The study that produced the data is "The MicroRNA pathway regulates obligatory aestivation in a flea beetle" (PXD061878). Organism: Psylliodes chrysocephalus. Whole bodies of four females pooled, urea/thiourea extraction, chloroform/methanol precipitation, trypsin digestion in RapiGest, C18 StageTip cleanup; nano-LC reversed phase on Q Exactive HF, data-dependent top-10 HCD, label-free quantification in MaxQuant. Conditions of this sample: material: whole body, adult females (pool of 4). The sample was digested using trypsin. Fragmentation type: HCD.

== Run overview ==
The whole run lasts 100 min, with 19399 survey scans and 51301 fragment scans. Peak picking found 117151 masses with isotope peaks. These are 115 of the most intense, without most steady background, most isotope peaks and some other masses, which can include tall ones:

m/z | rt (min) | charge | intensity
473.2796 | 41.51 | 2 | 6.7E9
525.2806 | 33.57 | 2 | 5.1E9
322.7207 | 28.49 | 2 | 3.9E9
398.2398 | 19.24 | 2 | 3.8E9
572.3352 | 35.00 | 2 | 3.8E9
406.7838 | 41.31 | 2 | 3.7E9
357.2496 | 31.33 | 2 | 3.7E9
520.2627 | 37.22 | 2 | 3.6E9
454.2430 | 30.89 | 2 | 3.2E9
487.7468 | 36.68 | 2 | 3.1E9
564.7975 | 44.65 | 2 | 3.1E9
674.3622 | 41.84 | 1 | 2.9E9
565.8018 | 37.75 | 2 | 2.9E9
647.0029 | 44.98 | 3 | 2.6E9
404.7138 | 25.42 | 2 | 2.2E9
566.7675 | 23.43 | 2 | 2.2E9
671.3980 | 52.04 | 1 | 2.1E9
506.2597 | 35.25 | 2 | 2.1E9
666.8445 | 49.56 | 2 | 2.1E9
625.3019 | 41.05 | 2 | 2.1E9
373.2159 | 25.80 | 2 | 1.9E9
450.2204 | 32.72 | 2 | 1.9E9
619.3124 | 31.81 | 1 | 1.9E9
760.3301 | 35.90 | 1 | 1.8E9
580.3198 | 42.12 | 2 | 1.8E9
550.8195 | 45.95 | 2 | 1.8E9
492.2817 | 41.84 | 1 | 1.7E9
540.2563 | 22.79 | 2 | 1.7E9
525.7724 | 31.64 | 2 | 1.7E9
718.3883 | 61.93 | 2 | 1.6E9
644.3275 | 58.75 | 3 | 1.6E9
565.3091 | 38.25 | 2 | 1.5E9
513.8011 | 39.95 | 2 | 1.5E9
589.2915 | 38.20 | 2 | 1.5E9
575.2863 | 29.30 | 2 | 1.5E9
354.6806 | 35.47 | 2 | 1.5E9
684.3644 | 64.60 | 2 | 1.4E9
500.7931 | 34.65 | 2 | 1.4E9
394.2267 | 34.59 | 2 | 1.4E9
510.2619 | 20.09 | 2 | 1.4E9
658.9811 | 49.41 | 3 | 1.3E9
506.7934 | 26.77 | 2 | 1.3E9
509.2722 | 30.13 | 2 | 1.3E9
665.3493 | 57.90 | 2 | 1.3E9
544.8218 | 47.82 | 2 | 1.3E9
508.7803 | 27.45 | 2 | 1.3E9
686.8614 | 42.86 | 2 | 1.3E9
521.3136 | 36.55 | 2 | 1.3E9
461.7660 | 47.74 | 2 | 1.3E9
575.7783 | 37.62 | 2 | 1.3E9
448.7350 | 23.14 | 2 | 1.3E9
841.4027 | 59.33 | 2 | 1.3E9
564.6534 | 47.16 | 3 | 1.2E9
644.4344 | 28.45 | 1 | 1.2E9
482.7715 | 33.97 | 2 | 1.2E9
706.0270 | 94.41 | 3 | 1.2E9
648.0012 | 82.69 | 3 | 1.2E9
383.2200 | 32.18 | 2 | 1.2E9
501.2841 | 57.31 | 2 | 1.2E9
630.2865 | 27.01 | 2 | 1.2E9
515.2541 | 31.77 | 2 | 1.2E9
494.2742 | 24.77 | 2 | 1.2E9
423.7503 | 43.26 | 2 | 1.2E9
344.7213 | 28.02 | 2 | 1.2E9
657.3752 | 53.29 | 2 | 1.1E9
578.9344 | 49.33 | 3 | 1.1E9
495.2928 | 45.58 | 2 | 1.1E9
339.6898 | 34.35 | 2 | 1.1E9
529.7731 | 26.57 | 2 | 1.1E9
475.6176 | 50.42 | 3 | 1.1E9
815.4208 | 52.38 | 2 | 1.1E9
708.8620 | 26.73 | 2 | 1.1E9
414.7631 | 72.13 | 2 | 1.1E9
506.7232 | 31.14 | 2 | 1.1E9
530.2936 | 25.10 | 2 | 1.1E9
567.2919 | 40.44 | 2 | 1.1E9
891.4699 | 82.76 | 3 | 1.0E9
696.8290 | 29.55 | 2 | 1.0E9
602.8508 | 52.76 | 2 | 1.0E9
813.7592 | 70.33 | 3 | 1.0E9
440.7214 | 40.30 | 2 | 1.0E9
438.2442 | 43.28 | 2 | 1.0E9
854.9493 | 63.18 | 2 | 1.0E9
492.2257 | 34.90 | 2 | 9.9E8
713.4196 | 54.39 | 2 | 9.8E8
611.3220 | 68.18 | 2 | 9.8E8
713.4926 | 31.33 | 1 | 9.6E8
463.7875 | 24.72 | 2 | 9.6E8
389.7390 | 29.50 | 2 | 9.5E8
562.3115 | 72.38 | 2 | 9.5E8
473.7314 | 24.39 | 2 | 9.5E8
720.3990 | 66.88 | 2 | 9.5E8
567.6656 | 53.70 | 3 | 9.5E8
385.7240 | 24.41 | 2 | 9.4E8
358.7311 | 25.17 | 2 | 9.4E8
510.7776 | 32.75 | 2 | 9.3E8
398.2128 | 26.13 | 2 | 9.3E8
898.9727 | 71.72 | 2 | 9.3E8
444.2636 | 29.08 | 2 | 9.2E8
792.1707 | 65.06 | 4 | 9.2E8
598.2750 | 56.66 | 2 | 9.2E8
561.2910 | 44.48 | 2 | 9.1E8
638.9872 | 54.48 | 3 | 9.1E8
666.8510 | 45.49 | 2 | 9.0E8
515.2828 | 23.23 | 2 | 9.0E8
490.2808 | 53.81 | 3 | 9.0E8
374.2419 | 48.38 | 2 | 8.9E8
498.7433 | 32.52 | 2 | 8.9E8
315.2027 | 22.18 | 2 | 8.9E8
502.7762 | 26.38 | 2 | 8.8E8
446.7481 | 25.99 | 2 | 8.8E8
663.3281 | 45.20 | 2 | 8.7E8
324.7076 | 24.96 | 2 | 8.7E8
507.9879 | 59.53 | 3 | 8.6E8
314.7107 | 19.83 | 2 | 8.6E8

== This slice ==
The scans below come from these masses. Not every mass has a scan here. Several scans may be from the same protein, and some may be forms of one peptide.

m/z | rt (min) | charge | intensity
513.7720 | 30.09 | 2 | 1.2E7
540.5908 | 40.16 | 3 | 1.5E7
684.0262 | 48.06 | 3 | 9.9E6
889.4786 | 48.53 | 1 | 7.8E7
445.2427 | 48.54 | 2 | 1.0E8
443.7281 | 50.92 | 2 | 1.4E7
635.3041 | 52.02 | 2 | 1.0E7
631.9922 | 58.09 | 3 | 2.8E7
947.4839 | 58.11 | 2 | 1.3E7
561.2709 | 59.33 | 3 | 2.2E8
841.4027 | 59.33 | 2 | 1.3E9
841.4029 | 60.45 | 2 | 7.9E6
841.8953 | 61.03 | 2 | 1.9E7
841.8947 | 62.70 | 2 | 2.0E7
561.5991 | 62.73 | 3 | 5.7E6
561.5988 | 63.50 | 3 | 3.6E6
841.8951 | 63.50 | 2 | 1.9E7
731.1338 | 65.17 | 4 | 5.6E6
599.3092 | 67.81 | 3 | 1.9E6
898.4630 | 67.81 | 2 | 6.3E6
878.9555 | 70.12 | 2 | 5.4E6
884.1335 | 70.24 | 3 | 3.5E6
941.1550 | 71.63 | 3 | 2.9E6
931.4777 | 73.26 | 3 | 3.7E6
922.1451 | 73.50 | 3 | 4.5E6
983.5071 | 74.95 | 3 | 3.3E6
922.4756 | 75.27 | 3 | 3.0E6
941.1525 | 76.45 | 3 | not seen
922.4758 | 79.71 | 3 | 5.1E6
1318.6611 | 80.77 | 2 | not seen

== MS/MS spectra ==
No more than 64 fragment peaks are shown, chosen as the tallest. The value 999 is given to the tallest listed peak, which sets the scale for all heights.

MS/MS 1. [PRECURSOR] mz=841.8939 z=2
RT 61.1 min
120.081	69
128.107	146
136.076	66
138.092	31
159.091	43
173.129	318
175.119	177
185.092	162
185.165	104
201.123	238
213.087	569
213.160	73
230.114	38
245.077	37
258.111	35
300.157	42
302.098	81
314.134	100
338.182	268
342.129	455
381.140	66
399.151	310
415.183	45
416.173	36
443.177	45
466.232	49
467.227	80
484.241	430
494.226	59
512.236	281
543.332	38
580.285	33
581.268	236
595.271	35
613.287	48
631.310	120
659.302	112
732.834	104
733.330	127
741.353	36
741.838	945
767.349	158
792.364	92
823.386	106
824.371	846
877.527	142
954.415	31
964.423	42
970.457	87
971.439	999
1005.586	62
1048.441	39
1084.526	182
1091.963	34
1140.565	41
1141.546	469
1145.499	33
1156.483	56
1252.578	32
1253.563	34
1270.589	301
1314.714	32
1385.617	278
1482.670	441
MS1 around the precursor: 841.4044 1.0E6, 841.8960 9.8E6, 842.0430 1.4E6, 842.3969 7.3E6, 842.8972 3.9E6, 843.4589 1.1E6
Sequence: VTPDEGLFGWNQ[Deamidated]YR (confident, 98%)
Protein: Uncharacterized protein (PSYICH_LOCUS1702, A0A9P0CBI3)
Peak assignments: 175.119 y1, 338.182 y2, 467.227 y3, 581.268 y4, 767.349 y5, 824.371 y6, 971.439 y7, 1084.526 y8, 1141.546 y9, 1270.589 y10, 1385.617 y11, 1482.670 y12, 741.838 y12(2+), 792.364 y13(2+), 201.123 b2, 954.415 y7-17, 1252.578 y10-18, 1253.563 y10-17, 732.834 y12-18(2+), 733.330 y12-17(2+), 173.129 a2, 185.092 PD-28 internal, 213.087 PD internal, 245.077 DE internal, 300.157 EGL internal, 302.098 DEG internal, 314.134 TPD internal, 342.129 PDE internal, 399.151 PDEG internal, 415.183 DEGL internal, 443.177 TPDE internal, 512.236 PDEGL internal, 659.302 PDEGLF internal, 120.081 imm F, 136.076 imm Y, 159.091 imm W

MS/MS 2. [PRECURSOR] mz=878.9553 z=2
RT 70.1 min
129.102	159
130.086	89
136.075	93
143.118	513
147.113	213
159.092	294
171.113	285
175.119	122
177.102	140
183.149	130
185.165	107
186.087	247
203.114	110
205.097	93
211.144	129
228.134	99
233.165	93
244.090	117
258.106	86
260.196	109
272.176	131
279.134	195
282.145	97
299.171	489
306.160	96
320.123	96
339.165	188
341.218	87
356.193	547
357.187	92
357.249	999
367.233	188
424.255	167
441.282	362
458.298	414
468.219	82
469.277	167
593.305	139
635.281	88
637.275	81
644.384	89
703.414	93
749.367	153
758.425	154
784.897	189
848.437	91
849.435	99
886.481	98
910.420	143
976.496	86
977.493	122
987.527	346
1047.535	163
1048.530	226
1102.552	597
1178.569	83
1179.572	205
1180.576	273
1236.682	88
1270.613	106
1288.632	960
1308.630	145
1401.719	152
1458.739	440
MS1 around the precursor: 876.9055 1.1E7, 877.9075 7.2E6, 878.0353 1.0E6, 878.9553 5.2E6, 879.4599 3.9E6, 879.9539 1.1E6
Sequence: GIQGLWDTQNWTPLK (confident, 99%)
Protein: Uncharacterized protein (PSYICH_LOCUS1702, A0A9P0CBI3)
Peak assignments: 147.113 y1, 260.196 y2, 357.249 y3, 458.298 y4, 758.425 y6, 886.481 y7, 987.527 y8, 1102.552 y9, 1288.632 y10, 1401.719 y11, 1458.739 y12, 171.113 b2, 299.171 b3, 356.193 b4, 469.277 b5, 129.102 y1-18, 130.086 y1-17, 1270.613 y10-18, 784.897 y13-18(2+), 282.145 b3-17, 339.165 b4-17, 143.118 a2, 441.282 a5, 183.149 PL-28 internal, 186.087 QG internal, 211.144 PL internal, 159.092 imm W

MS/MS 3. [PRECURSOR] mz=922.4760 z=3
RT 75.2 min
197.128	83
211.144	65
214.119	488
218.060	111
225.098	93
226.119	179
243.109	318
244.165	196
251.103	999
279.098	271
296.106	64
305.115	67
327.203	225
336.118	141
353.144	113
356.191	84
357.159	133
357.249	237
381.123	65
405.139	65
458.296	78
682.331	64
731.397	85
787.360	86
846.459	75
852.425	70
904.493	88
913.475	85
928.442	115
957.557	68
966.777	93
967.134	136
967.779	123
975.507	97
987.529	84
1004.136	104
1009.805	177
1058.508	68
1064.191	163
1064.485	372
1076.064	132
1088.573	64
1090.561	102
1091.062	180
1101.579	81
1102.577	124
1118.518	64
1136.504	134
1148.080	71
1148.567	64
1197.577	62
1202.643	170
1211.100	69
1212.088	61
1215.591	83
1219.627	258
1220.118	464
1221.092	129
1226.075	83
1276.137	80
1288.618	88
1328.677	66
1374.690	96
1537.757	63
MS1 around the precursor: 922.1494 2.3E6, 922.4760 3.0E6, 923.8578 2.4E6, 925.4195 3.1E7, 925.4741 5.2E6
Sequence: NVLPVQGYHGIQ[Deamidated]GLWDTQNWTPLK (doubtful, 30%); alternatively NVLPVQGYHGIQGLWDTQNWTPLK isolated at M+1 (doubtful, 30%); alternatively NVLPVQ[Deamidated]GYHGIQGLWDTQNWTPLK (doubtful, 15%)
Protein: Uncharacterized protein (PSYICH_LOCUS1702, A0A9P0CBI3), if the peptide is right
Peak assignments (best match): 357.249 y3, 458.296 y4, 987.529 y8, 1288.618 y10, 1220.118 y21(2+), 214.119 b2, 327.203 b3, 1211.100 y21-18(2+)

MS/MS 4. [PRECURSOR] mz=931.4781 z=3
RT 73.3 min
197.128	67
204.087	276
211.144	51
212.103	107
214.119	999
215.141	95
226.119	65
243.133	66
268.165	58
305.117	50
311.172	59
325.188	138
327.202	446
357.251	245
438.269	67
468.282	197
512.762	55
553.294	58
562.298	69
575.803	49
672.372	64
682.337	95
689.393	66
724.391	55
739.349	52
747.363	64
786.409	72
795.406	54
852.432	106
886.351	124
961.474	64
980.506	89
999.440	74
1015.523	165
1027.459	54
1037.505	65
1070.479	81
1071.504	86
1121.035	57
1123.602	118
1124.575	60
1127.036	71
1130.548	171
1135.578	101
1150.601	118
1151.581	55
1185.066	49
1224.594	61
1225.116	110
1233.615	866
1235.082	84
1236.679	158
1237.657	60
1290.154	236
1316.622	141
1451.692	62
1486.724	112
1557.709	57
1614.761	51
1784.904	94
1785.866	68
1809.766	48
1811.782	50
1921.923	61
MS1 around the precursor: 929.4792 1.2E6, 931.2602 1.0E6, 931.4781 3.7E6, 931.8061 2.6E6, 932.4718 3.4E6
Sequence: NVLPVQGYHGIQGLWDTQNWT[Formyl]PLK (fairly confident, 90%)
Protein: Uncharacterized protein (PSYICH_LOCUS1702, A0A9P0CBI3)
Peak assignments: 357.251 y3, 672.372 y5, 786.409 y6, 1015.523 y8, 1130.548 y9, 1316.622 y10, 1486.724 y12, 1614.761 y13, 1784.904 y15, 1921.923 y16, 961.474 y16(2+), 1071.504 y18(2+), 1185.066 y20(2+), 1233.615 y21(2+), 1290.154 y22(2+), 214.119 b2, 327.202 b3, 468.282 y4-18, 1127.036 y19-17(2+), 1224.594 y21-18(2+), 1225.116 y21-17(2+), 197.128 PV internal, 211.144 LP internal, 325.188 PVQ internal, 438.269 LPVQ internal

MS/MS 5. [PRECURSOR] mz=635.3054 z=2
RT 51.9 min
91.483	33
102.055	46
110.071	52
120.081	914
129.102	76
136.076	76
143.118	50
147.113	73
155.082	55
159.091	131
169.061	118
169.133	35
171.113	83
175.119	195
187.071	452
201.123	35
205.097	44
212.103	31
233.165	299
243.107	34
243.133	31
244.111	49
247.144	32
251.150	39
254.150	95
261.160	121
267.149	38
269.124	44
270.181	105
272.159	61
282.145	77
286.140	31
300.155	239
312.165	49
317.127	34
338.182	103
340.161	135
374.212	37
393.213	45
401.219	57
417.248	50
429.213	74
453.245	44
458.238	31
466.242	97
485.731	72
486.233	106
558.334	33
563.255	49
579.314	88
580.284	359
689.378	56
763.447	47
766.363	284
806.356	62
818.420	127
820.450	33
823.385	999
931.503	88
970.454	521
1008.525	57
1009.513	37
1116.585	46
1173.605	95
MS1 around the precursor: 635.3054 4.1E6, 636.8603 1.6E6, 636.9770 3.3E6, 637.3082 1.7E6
Sequence: EGLFGWNQYR (confident, 99%)
Protein: Uncharacterized protein (PSYICH_LOCUS1702, A0A9P0CBI3)
Peak assignments: 175.119 y1, 338.182 y2, 466.242 y3, 580.284 y4, 766.363 y5, 823.385 y6, 970.454 y7, 485.731 y7(2+), 187.071 b2, 300.155 b3, 563.255 y4-17, 806.356 y6-17, 169.061 b2-18, 282.145 b3-18, 429.213 b4-18, 486.233 b5-18, 102.055 a1, 272.159 a3, 143.118 GL-28 internal, 171.113 GL internal, 205.097 FG internal, 233.165 LF-28 internal, 243.107 NQ internal, 261.160 LF internal, 120.081 imm F, 136.076 imm Y, 159.091 imm W

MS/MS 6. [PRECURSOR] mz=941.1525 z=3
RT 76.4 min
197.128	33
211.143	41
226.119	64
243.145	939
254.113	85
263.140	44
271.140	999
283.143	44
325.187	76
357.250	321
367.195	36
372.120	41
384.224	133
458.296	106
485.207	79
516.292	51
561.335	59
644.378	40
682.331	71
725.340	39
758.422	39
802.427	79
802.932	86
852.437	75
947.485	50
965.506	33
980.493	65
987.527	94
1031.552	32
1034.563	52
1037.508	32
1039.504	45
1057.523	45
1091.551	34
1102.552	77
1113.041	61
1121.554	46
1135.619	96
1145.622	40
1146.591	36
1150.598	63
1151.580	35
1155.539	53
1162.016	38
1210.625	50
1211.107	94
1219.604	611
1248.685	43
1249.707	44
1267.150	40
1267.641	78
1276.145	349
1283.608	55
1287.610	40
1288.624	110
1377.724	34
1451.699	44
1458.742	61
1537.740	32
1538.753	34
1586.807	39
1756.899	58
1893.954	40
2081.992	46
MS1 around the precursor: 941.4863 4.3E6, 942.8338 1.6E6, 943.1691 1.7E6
Compared with scan 2, the neutral mass is about 1064.54 Da heavier. The peaks in common include scan 2's y3, y4, y6, y8, y9, y10 and y12.
Sequence: [Carbamidomethyl]-NVLPVQGYHGIQGLWDTQNWTPLK (leaning, 70%)
Protein: Uncharacterized protein (PSYICH_LOCUS1702, A0A9P0CBI3), if the peptide is right
Peak assignments: 357.250 y3, 458.296 y4, 644.378 y5, 758.422 y6, 987.527 y8, 1102.552 y9, 1288.624 y10, 1458.742 y12, 1586.807 y13, 1756.899 y15, 1893.954 y16, 947.485 y16(2+), 1057.523 y18(2+), 1121.554 y19(2+), 1219.604 y21(2+), 1276.145 y22(2+), 271.140 b2, 384.224 b3, 1113.041 y19-17(2+), 1210.625 y21-18(2+), 1211.107 y21-17(2+), 1267.150 y22-18(2+), 1267.641 y22-17(2+), 254.113 b2-17, 367.195 b3-17, 243.145 a2, 197.128 PV internal, 211.143 LP internal, 325.187 PVQ internal, 682.331 PVQGYH internal

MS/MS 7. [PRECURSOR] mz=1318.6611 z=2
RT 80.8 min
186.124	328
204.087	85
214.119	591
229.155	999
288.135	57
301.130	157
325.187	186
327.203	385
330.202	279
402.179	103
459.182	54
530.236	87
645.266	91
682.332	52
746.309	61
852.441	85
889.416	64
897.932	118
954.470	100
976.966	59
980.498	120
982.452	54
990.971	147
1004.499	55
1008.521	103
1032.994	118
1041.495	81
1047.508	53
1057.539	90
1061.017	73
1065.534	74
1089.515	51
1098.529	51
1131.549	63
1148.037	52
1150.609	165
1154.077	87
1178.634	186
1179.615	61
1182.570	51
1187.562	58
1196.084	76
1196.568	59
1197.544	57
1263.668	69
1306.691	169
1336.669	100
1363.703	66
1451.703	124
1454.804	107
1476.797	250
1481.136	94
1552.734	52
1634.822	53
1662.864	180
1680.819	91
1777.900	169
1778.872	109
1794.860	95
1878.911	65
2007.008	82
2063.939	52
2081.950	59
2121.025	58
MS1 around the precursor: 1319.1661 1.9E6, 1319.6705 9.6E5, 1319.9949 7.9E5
Sequence: NVLPVQGYHGIQGLWDTQNWTPL (confident, 99%)
Protein: Uncharacterized protein (PSYICH_LOCUS1702, A0A9P0CBI3)
Peak assignments: 229.155 y2, 330.202 y3, 214.119 b2, 327.203 b3, 1008.521 b9, 1178.634 b11, 1306.691 b12, 1363.703 b13, 1476.797 b14, 1662.864 b15, 1777.900 b16, 2007.008 b18, 1154.077 b20(2+), 1098.529 y19-17(2+), 1196.084 b21-17(2+), 186.124 a2, 288.135 WT internal, 301.130 YH internal, 325.187 PVQ internal, 402.179 NWT internal, 459.182 DTQN internal, 530.236 TQNW internal, 682.332 PVQGYH internal

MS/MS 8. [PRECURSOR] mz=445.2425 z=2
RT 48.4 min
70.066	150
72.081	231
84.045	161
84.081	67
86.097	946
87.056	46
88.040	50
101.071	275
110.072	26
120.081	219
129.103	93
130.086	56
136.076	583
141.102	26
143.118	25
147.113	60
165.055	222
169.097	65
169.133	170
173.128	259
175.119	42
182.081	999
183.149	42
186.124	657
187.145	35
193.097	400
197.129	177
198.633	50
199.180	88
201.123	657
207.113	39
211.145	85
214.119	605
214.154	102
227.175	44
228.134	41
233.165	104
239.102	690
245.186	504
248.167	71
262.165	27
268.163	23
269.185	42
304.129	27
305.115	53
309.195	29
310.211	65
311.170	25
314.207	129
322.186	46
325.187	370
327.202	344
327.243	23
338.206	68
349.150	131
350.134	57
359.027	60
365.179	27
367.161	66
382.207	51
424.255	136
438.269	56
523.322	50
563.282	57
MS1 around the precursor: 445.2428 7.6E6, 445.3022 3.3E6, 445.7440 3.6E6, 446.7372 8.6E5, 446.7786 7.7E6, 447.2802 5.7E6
Sequence: NVLPVQGY (confident, 99%)
Protein: Uncharacterized protein (PSYICH_LOCUS1702, A0A9P0CBI3)
Peak assignments: 182.081 y1, 239.102 y2, 367.161 y3, 563.282 y5, 214.119 b2, 327.202 b3, 424.255 b4, 523.322 b5, 349.150 y3-18, 350.134 y3-17, 309.195 b3-18, 87.056 a1, 186.124 a2, 169.133 PV-28 internal, 183.149 LP-28 internal, 197.129 PV internal, 211.145 LP internal, 228.134 VQ internal, 310.211 VLP internal, 325.187 PVQ internal, 382.207 PVQG internal, 438.269 LPVQ internal, 70.066 imm P, 72.081 imm V, 84.045 imm Q-17, 86.097 imm L/I, 101.071 imm Q, 136.076 imm Y

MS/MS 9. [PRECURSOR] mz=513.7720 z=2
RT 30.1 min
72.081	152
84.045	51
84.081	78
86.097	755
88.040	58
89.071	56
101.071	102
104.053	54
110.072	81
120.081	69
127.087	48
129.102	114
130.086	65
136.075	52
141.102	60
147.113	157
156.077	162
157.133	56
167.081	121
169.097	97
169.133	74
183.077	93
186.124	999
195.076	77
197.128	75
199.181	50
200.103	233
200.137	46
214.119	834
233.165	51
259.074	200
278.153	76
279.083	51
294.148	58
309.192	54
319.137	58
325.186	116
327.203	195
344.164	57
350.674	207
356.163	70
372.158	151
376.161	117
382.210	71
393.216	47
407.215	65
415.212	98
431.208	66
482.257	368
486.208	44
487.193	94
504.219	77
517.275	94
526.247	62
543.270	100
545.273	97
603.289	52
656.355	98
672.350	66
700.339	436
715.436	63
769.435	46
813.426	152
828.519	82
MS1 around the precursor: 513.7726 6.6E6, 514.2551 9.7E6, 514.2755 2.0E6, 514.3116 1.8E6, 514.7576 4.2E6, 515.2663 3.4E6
Relative to scan 8, the neutral mass is about 137.06 Da heavier. The peaks in common include scan 8's b2 and b3. Moved by the same mass: scan 8's y1 to 319.137 (y2 here), y2 to 376.161 (y3 here), y3 to 504.219 (y4 here), y5 to 700.339 (y6 here).
Sequence: NVLPVQGYH (confident, 99%)
Protein: Uncharacterized protein (PSYICH_LOCUS1702, A0A9P0CBI3)
Peak assignments: 156.077 y1, 319.137 y2, 376.161 y3, 504.219 y4, 603.289 y5, 700.339 y6, 350.674 y6(2+), 813.426 y7, 407.215 y7(2+), 214.119 b2, 327.203 b3, 486.208 y4-18, 487.193 y4-17, 309.192 b3-18, 186.124 a2, 169.133 PV-28 internal, 197.128 PV internal, 325.186 PVQ internal, 382.210 PVQG internal, 545.273 PVQGY internal, 72.081 imm V, 84.045 imm Q-17, 86.097 imm L/I, 101.071 imm Q, 110.072 imm H, 136.075 imm Y

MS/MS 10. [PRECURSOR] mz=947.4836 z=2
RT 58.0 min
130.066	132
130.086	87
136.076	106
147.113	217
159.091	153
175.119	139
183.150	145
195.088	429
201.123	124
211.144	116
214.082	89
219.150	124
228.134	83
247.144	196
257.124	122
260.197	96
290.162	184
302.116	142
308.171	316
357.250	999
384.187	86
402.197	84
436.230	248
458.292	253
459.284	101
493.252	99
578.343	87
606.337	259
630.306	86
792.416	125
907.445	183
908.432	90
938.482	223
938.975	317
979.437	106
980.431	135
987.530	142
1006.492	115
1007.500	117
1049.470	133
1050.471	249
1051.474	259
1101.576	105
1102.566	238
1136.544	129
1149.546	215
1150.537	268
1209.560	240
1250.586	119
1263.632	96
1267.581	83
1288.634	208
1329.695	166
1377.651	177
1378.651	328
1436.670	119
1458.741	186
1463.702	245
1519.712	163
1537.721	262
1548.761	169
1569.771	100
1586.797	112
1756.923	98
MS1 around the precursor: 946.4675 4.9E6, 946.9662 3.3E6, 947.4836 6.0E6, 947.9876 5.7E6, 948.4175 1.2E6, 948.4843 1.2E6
Relative to scan 2, the neutral mass is about 137.06 Da heavier. Recurring here: that scan's y1, y2, y3, y4, y8, y10 and y12. Shifted by that mass: that scan's b2 to 308.171 (b3 here), b3 to 436.230 (b4 here), b4 to 493.252 (b5 here), b5 to 606.337 (b6 here).
Sequence: HGIQGLWDTQNWTPLK (confident, 99%)
Protein: Uncharacterized protein (PSYICH_LOCUS1702, A0A9P0CBI3)
Peak assignments: 147.113 y1, 260.197 y2, 357.250 y3, 458.292 y4, 987.530 y8, 1288.634 y10, 1458.741 y12, 1586.797 y13, 195.088 b2, 308.171 b3, 436.230 b4, 493.252 b5, 606.337 b6, 792.416 b7, 907.445 b8, 1136.544 b10, 1250.586 b11, 1436.670 b12, 1537.721 b13, 130.086 y1-17, 1569.771 y13-17, 290.162 b3-18, 1519.712 b13-18, 578.343 a6, 938.482 parent-18(2+), 938.975 parent-17(2+), 183.150 PL-28 internal, 211.144 PL internal, 302.116 WD internal, 159.091 imm W

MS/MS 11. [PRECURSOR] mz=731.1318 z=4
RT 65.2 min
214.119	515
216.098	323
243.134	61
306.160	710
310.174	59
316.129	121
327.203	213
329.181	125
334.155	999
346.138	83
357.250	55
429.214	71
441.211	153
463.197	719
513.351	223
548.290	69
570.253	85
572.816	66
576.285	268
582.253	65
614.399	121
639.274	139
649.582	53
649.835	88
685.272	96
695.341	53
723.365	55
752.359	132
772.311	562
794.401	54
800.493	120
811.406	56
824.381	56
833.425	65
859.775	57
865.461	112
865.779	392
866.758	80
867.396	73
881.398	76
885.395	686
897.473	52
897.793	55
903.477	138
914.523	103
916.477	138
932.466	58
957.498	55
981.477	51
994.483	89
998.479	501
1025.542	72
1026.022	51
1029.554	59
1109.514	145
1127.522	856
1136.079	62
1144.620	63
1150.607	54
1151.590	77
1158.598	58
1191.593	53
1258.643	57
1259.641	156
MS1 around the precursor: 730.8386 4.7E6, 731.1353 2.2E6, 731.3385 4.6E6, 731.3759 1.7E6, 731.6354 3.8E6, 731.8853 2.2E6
Compared with scan 4, this peptide measures about 129.09 Da heavier. The peaks in common include that scan's b2 and b3. Shifted by that mass, divided by the ion's charge: scan 4's y8 to 1144.620 (y9 here), y9 to 1259.641 (y10 here), y16(2+) to 1026.022 (y17(2+) here).
Sequence: NVLPVQGYHGIQGLWDTQ[Deamidated]NWTPLKR (leaning, 80%); alternatively NVLPVQGYHGIQGLWDTQN[Deamidated]WTPLKR (doubtful, 10%)
Protein: Uncharacterized protein (PSYICH_LOCUS1702, A0A9P0CBI3)
Peak assignments (best match): 513.351 y4, 614.399 y5, 914.523 y7, 1144.620 y9, 572.816 y9(2+), 1259.641 y10, 723.365 y11(2+), 957.498 y16(2+), 1026.022 y17(2+), 1136.079 y19(2+), 833.425 y21(3+), 865.779 y22(3+), 649.582 y22(4+), 903.477 y23(3+), 214.119 b2, 327.203 b3, 916.477 b24(3+), 1025.542 y8-18, 1191.593 y20-17(2+), 310.174 b3-17, 649.835 y22(4+) M+1

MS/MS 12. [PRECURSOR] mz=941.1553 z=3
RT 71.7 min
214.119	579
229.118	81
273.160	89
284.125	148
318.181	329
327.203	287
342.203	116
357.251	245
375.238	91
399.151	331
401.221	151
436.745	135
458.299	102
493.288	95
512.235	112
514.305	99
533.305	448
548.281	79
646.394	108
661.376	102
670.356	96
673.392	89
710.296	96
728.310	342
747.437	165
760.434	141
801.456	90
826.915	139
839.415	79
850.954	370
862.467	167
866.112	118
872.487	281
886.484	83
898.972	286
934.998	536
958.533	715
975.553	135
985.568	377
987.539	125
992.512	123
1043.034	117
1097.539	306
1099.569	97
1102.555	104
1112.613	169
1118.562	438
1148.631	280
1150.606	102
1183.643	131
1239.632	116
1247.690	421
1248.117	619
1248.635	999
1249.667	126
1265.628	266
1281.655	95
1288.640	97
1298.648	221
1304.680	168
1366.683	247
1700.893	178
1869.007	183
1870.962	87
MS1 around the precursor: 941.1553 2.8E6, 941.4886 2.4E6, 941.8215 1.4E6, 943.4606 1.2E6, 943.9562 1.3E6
Sequence: NVLPVQGYH[Carbamidomethyl]GIQGLWDTQNWTPLK (doubtful, 35%)
Protein: Uncharacterized protein (PSYICH_LOCUS1702, A0A9P0CBI3), if the peptide is right
Peak assignments: 357.251 y3, 458.299 y4, 886.484 y7, 987.539 y8, 1102.555 y9, 1288.640 y10, 1248.117 y21(2+), 1304.680 y22(2+), 214.119 b2, 327.203 b3, 1281.655 b22(2+), 1239.632 y21-17(2+)

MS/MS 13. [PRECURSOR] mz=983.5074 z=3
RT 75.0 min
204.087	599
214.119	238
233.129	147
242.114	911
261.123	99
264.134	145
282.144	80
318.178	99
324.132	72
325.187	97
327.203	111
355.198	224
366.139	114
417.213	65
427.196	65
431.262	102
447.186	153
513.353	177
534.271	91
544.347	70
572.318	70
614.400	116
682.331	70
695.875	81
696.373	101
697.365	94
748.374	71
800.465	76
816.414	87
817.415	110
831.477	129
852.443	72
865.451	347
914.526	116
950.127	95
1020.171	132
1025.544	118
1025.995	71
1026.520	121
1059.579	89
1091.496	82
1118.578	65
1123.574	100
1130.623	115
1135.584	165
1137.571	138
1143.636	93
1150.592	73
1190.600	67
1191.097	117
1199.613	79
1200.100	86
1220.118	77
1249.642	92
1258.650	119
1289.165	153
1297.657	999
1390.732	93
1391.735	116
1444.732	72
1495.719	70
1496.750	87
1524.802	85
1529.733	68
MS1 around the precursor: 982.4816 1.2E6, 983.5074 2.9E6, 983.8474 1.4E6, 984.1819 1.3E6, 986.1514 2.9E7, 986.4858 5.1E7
Sequence: [Formyl]-NVLPVQGYHGIQGLWDTQNWTPLKR (fairly confident, 85%)
Protein: Uncharacterized protein (PSYICH_LOCUS1702, A0A9P0CBI3)
Peak assignments: 513.353 y4, 614.400 y5, 800.465 y6, 914.526 y7, 1143.636 y9, 572.318 y9(2+), 1258.650 y10, 1444.732 y11, 1025.544 y17(2+), 1135.584 y19(2+), 1199.613 y20(2+), 1297.657 y22(2+), 865.451 y22(3+), 242.114 b2, 355.198 b3, 1190.600 y20-18(2+), 1191.097 y20-17(2+), 1289.165 y22-17(2+), 214.119 a2, 327.203 a3, 325.187 PVQ internal, 682.331 PVQGYH internal

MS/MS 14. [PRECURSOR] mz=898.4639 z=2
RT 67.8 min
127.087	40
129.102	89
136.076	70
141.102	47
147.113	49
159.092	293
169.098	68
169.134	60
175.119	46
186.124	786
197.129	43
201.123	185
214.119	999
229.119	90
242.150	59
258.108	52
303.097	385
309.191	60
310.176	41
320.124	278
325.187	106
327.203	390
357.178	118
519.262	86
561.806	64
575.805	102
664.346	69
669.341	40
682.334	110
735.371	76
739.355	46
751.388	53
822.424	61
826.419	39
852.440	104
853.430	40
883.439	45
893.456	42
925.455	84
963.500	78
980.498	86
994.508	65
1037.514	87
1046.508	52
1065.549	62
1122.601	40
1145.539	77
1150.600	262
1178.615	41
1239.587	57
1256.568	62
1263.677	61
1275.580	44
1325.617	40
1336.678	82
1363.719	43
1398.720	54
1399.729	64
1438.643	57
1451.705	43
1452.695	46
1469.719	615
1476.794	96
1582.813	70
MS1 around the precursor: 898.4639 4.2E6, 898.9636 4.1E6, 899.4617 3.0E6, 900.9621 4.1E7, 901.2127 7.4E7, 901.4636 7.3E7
Against scan 9, the neutral mass is about 769.38 Da heavier. Shared peaks include that scan's b2 and b3. Moved by the same mass, divided by the ion's charge: that scan's y1 to 925.455 (y8 here), y3 to 1145.539 (y10 here), y6 to 1469.719 (y13 here), y6(2+) to 735.371 (y13(2+) here), y7 to 1582.813 (y14 here).
Sequence: NVLPVQGYHGIQGLWD (confident, 99%)
Protein: Uncharacterized protein (PSYICH_LOCUS1702, A0A9P0CBI3)
Peak assignments: 320.124 y2, 925.455 y8, 1145.539 y10, 1469.719 y13, 735.371 y13(2+), 1582.813 y14, 214.119 b2, 327.203 b3, 1065.549 b10, 1363.719 b13, 1476.794 b14, 1256.568 y11-17, 1451.705 y13-18, 1452.695 y13-17, 309.191 b3-18, 310.176 b3-17, 186.124 a2, 169.134 PV-28 internal, 197.129 PV internal, 242.150 IQ internal, 325.187 PVQ internal, 682.334 PVQGYH internal, 136.076 imm Y, 159.092 imm W

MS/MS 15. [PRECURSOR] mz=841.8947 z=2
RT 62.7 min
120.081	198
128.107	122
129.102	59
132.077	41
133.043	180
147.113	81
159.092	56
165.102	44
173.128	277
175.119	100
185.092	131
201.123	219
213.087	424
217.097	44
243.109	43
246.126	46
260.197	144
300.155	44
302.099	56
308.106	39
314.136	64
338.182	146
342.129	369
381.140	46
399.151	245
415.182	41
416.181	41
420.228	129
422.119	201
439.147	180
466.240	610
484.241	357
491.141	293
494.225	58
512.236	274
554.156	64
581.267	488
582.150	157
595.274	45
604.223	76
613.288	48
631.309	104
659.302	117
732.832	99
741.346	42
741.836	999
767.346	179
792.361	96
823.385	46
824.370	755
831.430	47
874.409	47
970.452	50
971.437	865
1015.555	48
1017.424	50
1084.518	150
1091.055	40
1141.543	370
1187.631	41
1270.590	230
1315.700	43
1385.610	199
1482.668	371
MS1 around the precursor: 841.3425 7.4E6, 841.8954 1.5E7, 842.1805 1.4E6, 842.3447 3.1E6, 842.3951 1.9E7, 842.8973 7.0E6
The same precursor as scan 1, but 2 min later. A modification may sit on another residue here, which would move the fragments between the two sites. The peaks in common include scan 1's y7, y8, y9, y10, y11, y12, y12(2+) and y13(2+).
Sequence: VTPDEGLFGWN[Deamidated]QYR (fairly confident, 95%)
Protein: Uncharacterized protein (PSYICH_LOCUS1702, A0A9P0CBI3)
Peak assignments: 175.119 y1, 338.182 y2, 466.240 y3, 581.267 y4, 767.346 y5, 824.370 y6, 971.437 y7, 1084.518 y8, 1141.543 y9, 1270.590 y10, 1385.610 y11, 1482.668 y12, 741.836 y12(2+), 792.361 y13(2+), 201.123 b2, 732.832 y12-18(2+), 173.128 a2, 185.092 PD-28 internal, 213.087 PD internal, 300.155 EGL internal, 302.099 DEG internal, 314.136 TPD internal, 342.129 PDE internal, 399.151 PDEG internal, 415.182 DEGL internal, 512.236 PDEGL internal, 659.302 PDEGLF internal, 120.081 imm F, 159.092 imm W

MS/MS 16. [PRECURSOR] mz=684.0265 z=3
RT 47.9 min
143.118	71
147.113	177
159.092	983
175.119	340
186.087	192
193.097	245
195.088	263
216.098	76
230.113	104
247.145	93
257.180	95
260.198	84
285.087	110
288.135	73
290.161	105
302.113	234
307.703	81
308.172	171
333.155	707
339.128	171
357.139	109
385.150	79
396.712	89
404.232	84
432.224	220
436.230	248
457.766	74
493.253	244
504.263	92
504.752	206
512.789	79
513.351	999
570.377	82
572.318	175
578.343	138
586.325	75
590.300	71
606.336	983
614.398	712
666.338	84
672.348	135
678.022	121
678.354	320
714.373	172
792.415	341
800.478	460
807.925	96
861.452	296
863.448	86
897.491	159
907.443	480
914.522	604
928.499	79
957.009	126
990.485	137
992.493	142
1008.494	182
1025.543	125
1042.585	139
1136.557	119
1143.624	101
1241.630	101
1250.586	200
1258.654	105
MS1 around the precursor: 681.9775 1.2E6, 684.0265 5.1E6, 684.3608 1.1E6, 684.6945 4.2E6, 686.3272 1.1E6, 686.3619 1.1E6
Compared with scan 10, this peptide measures about 156.11 Da heavier. Shared peaks include scan 10's b3, b4, b5, b6, b7, b8, b10 and b11. Shifted by that mass: that scan's y3 to 513.351 (y4 here), y4 to 614.398 (y5 here), y8 to 1143.624 (y9 here).
Sequence: HGIQGLWDTQNWTPLKR (confident, 99%)
Protein: Uncharacterized protein (PSYICH_LOCUS1702, A0A9P0CBI3)
Peak assignments: 175.119 y1, 513.351 y4, 257.180 y4(2+), 614.398 y5, 307.703 y5(2+), 800.478 y6, 914.522 y7, 457.766 y7(2+), 1042.585 y8, 1143.624 y9, 572.318 y9(2+), 1258.654 y10, 807.925 y13(2+), 928.499 y15(2+), 957.009 y16(2+), 195.088 b2, 308.172 b3, 436.230 b4, 493.253 b5, 606.336 b6, 792.415 b7, 396.712 b7(2+), 907.443 b8, 1008.494 b9, 504.752 b9(2+), 1136.557 b10, 1250.586 b11, 897.491 y7-17, 512.789 y8-18(2+), 1241.630 y10-17, 863.448 y14-17(2+), 290.161 b3-18, 990.485 b9-18, 578.343 a6, 678.022 parent-18(3+), 678.354 parent-17(3+), 186.087 QG internal, 230.113 TQ internal, 288.135 WT internal, 302.113 WD internal, 159.092 imm W

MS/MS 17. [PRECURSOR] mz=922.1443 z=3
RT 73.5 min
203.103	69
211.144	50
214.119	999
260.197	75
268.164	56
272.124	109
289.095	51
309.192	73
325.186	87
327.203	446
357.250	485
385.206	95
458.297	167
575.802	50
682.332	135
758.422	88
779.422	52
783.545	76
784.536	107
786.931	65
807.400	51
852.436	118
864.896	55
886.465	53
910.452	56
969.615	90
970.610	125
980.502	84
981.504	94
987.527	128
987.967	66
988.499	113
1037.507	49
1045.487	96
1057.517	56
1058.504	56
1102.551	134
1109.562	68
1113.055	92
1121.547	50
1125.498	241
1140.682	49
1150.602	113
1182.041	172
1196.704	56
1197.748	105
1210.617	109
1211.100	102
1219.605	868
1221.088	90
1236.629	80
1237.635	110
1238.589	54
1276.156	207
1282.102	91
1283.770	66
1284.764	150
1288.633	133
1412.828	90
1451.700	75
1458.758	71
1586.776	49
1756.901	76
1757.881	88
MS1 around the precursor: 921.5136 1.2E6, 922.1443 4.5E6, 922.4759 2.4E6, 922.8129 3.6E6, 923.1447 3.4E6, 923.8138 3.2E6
Compared with scan 4, the neutral mass is about 28.00 Da lighter. Recurring here: that scan's b2, b3 and y3. Shifted by that mass: that scan's y6 to 758.422, y8 to 987.527, y9 to 1102.551, y10 to 1288.633, y15 to 1756.901.
Sequence: NVLPVQGYHGIQGLWDTQNWTPLK (confident, 99%)
Protein: Uncharacterized protein (PSYICH_LOCUS1702, A0A9P0CBI3)
Peak assignments: 260.197 y2, 357.250 y3, 458.297 y4, 758.422 y6, 987.527 y8, 1102.551 y9, 1288.633 y10, 1756.901 y15, 1057.517 y18(2+), 1121.547 y19(2+), 1219.605 y21(2+), 1276.156 y22(2+), 214.119 b2, 327.203 b3, 1210.617 y21-18(2+), 1211.100 y21-17(2+), 309.192 b3-18, 211.144 LP internal, 325.186 PVQ internal, 682.332 PVQGYH internal

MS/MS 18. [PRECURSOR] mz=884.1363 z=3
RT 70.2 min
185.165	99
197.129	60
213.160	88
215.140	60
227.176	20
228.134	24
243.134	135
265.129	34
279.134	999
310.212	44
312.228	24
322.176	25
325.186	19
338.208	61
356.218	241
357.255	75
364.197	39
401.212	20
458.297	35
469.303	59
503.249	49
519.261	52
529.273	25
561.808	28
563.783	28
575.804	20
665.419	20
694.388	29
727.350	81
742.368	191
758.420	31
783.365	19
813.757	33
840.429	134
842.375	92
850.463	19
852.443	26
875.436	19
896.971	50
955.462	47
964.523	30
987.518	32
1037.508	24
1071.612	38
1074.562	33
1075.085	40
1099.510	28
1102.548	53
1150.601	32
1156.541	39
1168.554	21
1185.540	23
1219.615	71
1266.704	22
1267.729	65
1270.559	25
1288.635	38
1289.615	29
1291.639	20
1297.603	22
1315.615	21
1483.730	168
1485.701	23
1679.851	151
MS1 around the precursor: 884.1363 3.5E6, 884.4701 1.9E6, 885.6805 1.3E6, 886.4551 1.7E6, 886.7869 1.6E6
Against scan 17, this peptide measures about 114.02 Da lighter. The peaks in common include that scan's y4, y6, y8, y9, y10 and y21(2+).
Sequence: VLPVQGYHGIQGLWDTQNWTPLK (fairly confident, 90%)
Protein: Uncharacterized protein (PSYICH_LOCUS1702, A0A9P0CBI3)
Peak assignments: 458.297 y4, 758.420 y6, 987.518 y8, 1102.548 y9, 1288.635 y10, 1219.615 y21(2+), 213.160 b2, 310.212 b3, 185.165 a2

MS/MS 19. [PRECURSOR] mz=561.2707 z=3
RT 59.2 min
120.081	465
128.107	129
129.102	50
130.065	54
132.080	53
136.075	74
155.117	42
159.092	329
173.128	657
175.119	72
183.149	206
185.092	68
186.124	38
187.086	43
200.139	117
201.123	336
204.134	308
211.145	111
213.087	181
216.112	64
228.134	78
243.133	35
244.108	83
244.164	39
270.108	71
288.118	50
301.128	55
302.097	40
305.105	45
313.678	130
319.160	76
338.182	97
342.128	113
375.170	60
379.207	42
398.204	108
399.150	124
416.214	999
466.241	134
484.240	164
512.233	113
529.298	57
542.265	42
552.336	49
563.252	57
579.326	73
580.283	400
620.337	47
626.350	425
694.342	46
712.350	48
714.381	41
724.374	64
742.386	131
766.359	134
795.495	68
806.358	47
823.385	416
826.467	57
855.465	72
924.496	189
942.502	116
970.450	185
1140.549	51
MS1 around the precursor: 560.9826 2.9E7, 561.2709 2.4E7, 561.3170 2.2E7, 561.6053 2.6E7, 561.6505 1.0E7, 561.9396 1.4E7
Against scan 1, the neutral mass is about 0.98 Da lighter. The peaks in common include scan 1's b2, y1 and y2. Moved by the same mass: scan 1's y3 to 466.241, y4 to 580.283, y5 to 766.359, y6 to 823.385, y7 to 970.450.
Sequence: VTPDEGLFGWNQYR (confident, 99%)
Protein: Uncharacterized protein (PSYICH_LOCUS1702, A0A9P0CBI3)
Peak assignments: 175.119 y1, 338.182 y2, 466.241 y3, 580.283 y4, 766.359 y5, 823.385 y6, 970.450 y7, 542.265 y8(2+), 1140.549 y9, 201.123 b2, 712.350 b7, 563.252 y4-17, 375.170 y5-17(2+), 806.358 y6-17, 694.342 b7-18, 173.128 a2, 185.092 PD-28 internal, 213.087 PD internal, 216.112 GW-28 internal, 244.108 GW internal, 301.128 WN internal, 302.097 DEG internal, 342.128 PDE internal, 399.150 PDEG internal, 512.233 PDEGL internal, 120.081 imm F, 136.075 imm Y, 159.092 imm W
Further peaks fit a co-eluting peptide: SLIQHYLSLPIPDGK (3+, m/z 560.98): 204.134 y2, 319.160 y3, 416.214 y4, 529.298 y5, 579.326 b5, 626.350 y6, 742.386 b6, 826.467 y8, 855.465 b7, 942.502 b8

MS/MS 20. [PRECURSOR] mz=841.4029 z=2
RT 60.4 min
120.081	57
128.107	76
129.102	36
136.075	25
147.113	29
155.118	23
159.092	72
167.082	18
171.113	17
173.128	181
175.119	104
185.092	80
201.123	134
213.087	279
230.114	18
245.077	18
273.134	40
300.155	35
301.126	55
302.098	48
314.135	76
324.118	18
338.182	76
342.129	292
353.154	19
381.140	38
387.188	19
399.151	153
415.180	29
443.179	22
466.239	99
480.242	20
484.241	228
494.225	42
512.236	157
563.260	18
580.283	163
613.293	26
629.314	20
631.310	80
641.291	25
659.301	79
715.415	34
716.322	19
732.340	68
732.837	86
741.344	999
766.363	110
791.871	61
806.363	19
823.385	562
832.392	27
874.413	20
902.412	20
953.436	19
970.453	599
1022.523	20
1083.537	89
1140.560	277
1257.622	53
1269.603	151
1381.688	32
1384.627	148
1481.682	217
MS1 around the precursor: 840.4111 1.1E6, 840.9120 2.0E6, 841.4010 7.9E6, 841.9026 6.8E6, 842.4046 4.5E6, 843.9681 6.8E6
The same neutral mass as scan 19, at another charge. Shared peaks include scan 19's y1, y2, y3, y4, y5, y6, y7 and y9.
Sequence: VTPDEGLFGWNQYR (confident, 99%)
Protein: Uncharacterized protein (PSYICH_LOCUS1702, A0A9P0CBI3)
Peak assignments: 175.119 y1, 338.182 y2, 466.239 y3, 580.283 y4, 766.363 y5, 823.385 y6, 970.453 y7, 1083.537 y8, 1140.560 y9, 1269.603 y10, 1384.627 y11, 1481.682 y12, 741.344 y12(2+), 791.871 y13(2+), 201.123 b2, 563.260 y4-17, 806.363 y6-17, 732.340 y12-18(2+), 732.837 y12-17(2+), 173.128 a2, 832.392 parent-18(2+), 171.113 GL internal, 185.092 PD-28 internal, 213.087 PD internal, 245.077 DE internal, 300.155 EGL internal, 302.098 DEG internal, 314.135 TPD internal, 324.118 PDE-18 internal, 342.129 PDE internal, 399.151 PDEG internal, 415.180 DEGL internal, 443.179 TPDE internal, 512.236 PDEGL internal, 659.301 PDEGLF internal, 120.081 imm F, 136.075 imm Y, 159.092 imm W

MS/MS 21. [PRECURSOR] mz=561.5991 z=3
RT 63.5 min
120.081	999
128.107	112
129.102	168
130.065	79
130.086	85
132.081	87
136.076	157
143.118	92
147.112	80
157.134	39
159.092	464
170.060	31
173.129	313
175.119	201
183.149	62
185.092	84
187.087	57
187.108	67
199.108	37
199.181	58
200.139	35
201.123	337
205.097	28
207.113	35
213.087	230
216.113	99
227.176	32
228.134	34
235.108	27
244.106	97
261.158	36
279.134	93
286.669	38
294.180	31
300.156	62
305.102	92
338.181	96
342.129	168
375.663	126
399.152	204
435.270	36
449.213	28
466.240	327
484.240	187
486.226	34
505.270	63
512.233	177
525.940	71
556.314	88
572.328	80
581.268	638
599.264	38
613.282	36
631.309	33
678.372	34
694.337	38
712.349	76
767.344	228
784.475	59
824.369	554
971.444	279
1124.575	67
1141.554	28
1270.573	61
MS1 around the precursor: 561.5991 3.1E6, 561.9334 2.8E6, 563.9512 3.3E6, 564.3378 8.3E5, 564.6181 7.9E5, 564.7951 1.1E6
The same neutral mass as scan 15, at another charge. The peaks in common include that scan's y2, y3, y4, y5, y6, y7, y9 and y10.
Sequence: VTPDEGLFGWN[Deamidated]QYR (confident, 99%)
Protein: Uncharacterized protein (PSYICH_LOCUS1702, A0A9P0CBI3)
Peak assignments: 175.119 y1, 338.181 y2, 466.240 y3, 581.268 y4, 767.344 y5, 824.369 y6, 971.444 y7, 486.226 y7(2+), 1141.554 y9, 1270.573 y10, 201.123 b2, 599.264 b6, 712.349 b7, 449.213 y3-17, 375.663 y5-17(2+), 694.337 b7-18, 173.129 a2, 185.092 PD-28 internal, 199.108 TP internal, 205.097 FG internal, 213.087 PD internal, 216.113 GW-28 internal, 244.106 GW internal, 261.158 LF internal, 300.156 EGL internal, 342.129 PDE internal, 399.152 PDEG internal, 512.233 PDEGL internal, 120.081 imm F, 136.076 imm Y, 159.092 imm W

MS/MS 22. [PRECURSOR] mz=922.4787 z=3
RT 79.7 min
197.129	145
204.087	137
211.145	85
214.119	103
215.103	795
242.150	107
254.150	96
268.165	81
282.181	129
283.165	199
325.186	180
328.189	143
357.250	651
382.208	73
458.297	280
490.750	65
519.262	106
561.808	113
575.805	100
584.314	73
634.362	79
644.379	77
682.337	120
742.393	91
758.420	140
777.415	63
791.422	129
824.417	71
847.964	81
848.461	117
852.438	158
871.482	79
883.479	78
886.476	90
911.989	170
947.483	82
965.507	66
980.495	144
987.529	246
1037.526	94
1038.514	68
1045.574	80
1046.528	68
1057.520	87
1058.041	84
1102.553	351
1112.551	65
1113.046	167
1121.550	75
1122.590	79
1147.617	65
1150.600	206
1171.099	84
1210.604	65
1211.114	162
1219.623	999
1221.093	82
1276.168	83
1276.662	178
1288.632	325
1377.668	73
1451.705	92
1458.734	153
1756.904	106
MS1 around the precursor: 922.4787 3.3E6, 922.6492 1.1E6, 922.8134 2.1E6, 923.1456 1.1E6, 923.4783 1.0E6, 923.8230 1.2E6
Against scan 17, the neutral mass is about 1.00 Da heavier. The peaks in common include that scan's y8, y9, y10, y15, y18(2+), y19(2+), y21(2+) and y22(2+).
Sequence: N[Deamidated]VLPVQGYHGIQGLWDTQNWTPLK (tentative, 60%); alternatively NVLPVQGYHGIQGLWDTQNWTPLK isolated at M+1 (doubtful, 25%)
Protein: Uncharacterized protein (PSYICH_LOCUS1702, A0A9P0CBI3)
Peak assignments (best match): 357.250 y3, 458.297 y4, 644.379 y5, 758.420 y6, 886.476 y7, 987.529 y8, 1102.553 y9, 1288.632 y10, 1458.734 y12, 1756.904 y15, 947.483 y16(2+), 1057.520 y18(2+), 1121.550 y19(2+), 1171.099 y20(2+), 1219.623 y21(2+), 1276.168 y22(2+), 215.103 b2, 328.189 b3, 1112.551 y19-18(2+), 1113.046 y19-17(2+), 1210.604 y21-18(2+), 1211.114 y21-17(2+), 634.362 b6-18, 197.129 PV internal, 211.145 LP internal, 242.150 IQ internal, 325.186 PVQ internal, 382.208 PVQG internal, 1276.662 y22(2+) M+1

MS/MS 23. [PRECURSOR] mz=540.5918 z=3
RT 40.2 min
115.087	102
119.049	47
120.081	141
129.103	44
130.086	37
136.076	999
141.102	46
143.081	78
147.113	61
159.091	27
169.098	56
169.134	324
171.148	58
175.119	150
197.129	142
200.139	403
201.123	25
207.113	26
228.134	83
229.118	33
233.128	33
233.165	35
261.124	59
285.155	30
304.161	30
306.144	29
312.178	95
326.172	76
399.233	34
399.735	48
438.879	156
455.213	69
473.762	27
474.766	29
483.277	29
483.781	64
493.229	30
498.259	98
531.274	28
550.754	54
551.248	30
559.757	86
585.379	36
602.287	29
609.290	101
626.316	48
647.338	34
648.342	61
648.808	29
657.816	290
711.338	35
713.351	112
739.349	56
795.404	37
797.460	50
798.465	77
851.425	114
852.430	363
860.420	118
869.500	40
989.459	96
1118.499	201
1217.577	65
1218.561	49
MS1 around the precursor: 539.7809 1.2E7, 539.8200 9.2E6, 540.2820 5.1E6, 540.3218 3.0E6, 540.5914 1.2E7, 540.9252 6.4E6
Sequence: AAYPVEEFSQWHR (confident, 99%)
Protein: Uncharacterized protein (PSYICH_LOCUS1702, A0A9P0CBI3)
Peak assignments: 175.119 y1, 312.178 y2, 498.259 y3, 626.316 y4, 713.351 y5, 860.420 y6, 989.459 y7, 1118.499 y8, 559.757 y8(2+), 1217.577 y9, 609.290 y9(2+), 657.816 y10(2+), 438.879 y10(3+), 739.349 y11(2+), 143.081 b2, 306.144 b3, 550.754 y8-18(2+), 551.248 y8-17(2+), 648.808 y10-18(2+), 115.087 a2, 169.134 PV-28 internal, 197.129 PV internal, 201.123 VE-28 internal, 229.118 VE internal, 233.128 YP-28 internal, 261.124 YP internal, 326.172 PVE internal, 455.213 PVEE internal, 602.287 PVEEF internal, 120.081 imm F, 136.076 imm Y, 159.091 imm W

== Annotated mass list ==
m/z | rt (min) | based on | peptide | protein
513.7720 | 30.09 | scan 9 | NVLPVQGYH | Uncharacterized protein (A0A9P0CBI3)
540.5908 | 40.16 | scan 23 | AAYPVEEFSQWHR | Uncharacterized protein (A0A9P0CBI3)
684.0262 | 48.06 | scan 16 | HGIQGLWDTQNWTPLKR | Uncharacterized protein (A0A9P0CBI3)
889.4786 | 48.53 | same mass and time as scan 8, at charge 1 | NVLPVQGY | Uncharacterized protein (A0A9P0CBI3)
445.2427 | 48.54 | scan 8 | NVLPVQGY | Uncharacterized protein (A0A9P0CBI3)
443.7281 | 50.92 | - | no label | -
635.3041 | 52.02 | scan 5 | EGLFGWNQYR | Uncharacterized protein (A0A9P0CBI3)
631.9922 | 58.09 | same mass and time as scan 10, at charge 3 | HGIQGLWDTQNWTPLK | Uncharacterized protein (A0A9P0CBI3)
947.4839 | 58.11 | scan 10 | HGIQGLWDTQNWTPLK | Uncharacterized protein (A0A9P0CBI3)
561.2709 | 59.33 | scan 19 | VTPDEGLFGWNQYR | Uncharacterized protein (A0A9P0CBI3)
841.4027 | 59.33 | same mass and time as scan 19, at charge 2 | VTPDEGLFGWNQYR | Uncharacterized protein (A0A9P0CBI3)
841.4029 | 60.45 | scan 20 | VTPDEGLFGWNQYR | Uncharacterized protein (A0A9P0CBI3)
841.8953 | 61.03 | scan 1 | VTPDEGLFGWNQ[Deamidated]YR | Uncharacterized protein (A0A9P0CBI3)
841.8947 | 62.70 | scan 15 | VTPDEGLFGWN[Deamidated]QYR | Uncharacterized protein (A0A9P0CBI3)
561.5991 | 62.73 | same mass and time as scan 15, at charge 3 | VTPDEGLFGWN[Deamidated]QYR | Uncharacterized protein (A0A9P0CBI3)
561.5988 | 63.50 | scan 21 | VTPDEGLFGWN[Deamidated]QYR | Uncharacterized protein (A0A9P0CBI3)
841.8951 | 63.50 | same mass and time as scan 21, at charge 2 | VTPDEGLFGWN[Deamidated]QYR | Uncharacterized protein (A0A9P0CBI3)
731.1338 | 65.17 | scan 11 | NVLPVQGYHGIQGLWDTQ[Deamidated]NWTPLKR (site uncertain) | Uncharacterized protein (A0A9P0CBI3)
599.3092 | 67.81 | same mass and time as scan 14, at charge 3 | NVLPVQGYHGIQGLWD | Uncharacterized protein (A0A9P0CBI3)
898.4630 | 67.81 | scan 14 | NVLPVQGYHGIQGLWD | Uncharacterized protein (A0A9P0CBI3)
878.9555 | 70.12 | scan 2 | GIQGLWDTQNWTPLK | Uncharacterized protein (A0A9P0CBI3)
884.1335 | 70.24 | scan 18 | VLPVQGYHGIQGLWDTQNWTPLK | Uncharacterized protein (A0A9P0CBI3)
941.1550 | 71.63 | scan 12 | NVLPVQGYH[Carbamidomethyl]GIQGLWDTQNWTPLK (only a guess) | Uncharacterized protein (A0A9P0CBI3), if the peptide is right
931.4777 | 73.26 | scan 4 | NVLPVQGYHGIQGLWDTQNWT[Formyl]PLK | Uncharacterized protein (A0A9P0CBI3)
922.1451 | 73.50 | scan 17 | NVLPVQGYHGIQGLWDTQNWTPLK | Uncharacterized protein (A0A9P0CBI3)
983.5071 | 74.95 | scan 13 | [Formyl]-NVLPVQGYHGIQGLWDTQNWTPLKR | Uncharacterized protein (A0A9P0CBI3)
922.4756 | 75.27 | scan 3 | NVLPVQGYHGIQ[Deamidated]GLWDTQNWTPLK (only a guess) | Uncharacterized protein (A0A9P0CBI3), if the peptide is right
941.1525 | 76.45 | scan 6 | [Carbamidomethyl]-NVLPVQGYHGIQGLWDTQNWTPLK (uncertain) | Uncharacterized protein (A0A9P0CBI3), if the peptide is right
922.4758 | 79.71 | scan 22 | N[Deamidated]VLPVQGYHGIQGLWDTQNWTPLK (uncertain) | Uncharacterized protein (A0A9P0CBI3)
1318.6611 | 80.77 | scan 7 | NVLPVQGYHGIQGLWDTQNWTPL | Uncharacterized protein (A0A9P0CBI3)

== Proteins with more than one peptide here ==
- Scans 1, 2, 4, 5, 7, 8, 9, 10, 11, 13, 14, 15, 16, 17, 18, 19, 20, 21, 22 and 23: 13 peptides of Uncharacterized protein (PSYICH_LOCUS1702, A0A9P0CBI3). These scans cover residues 176-188 and 192-230 of its 375 residues. Scans 3, 6 and 12 may belong here too.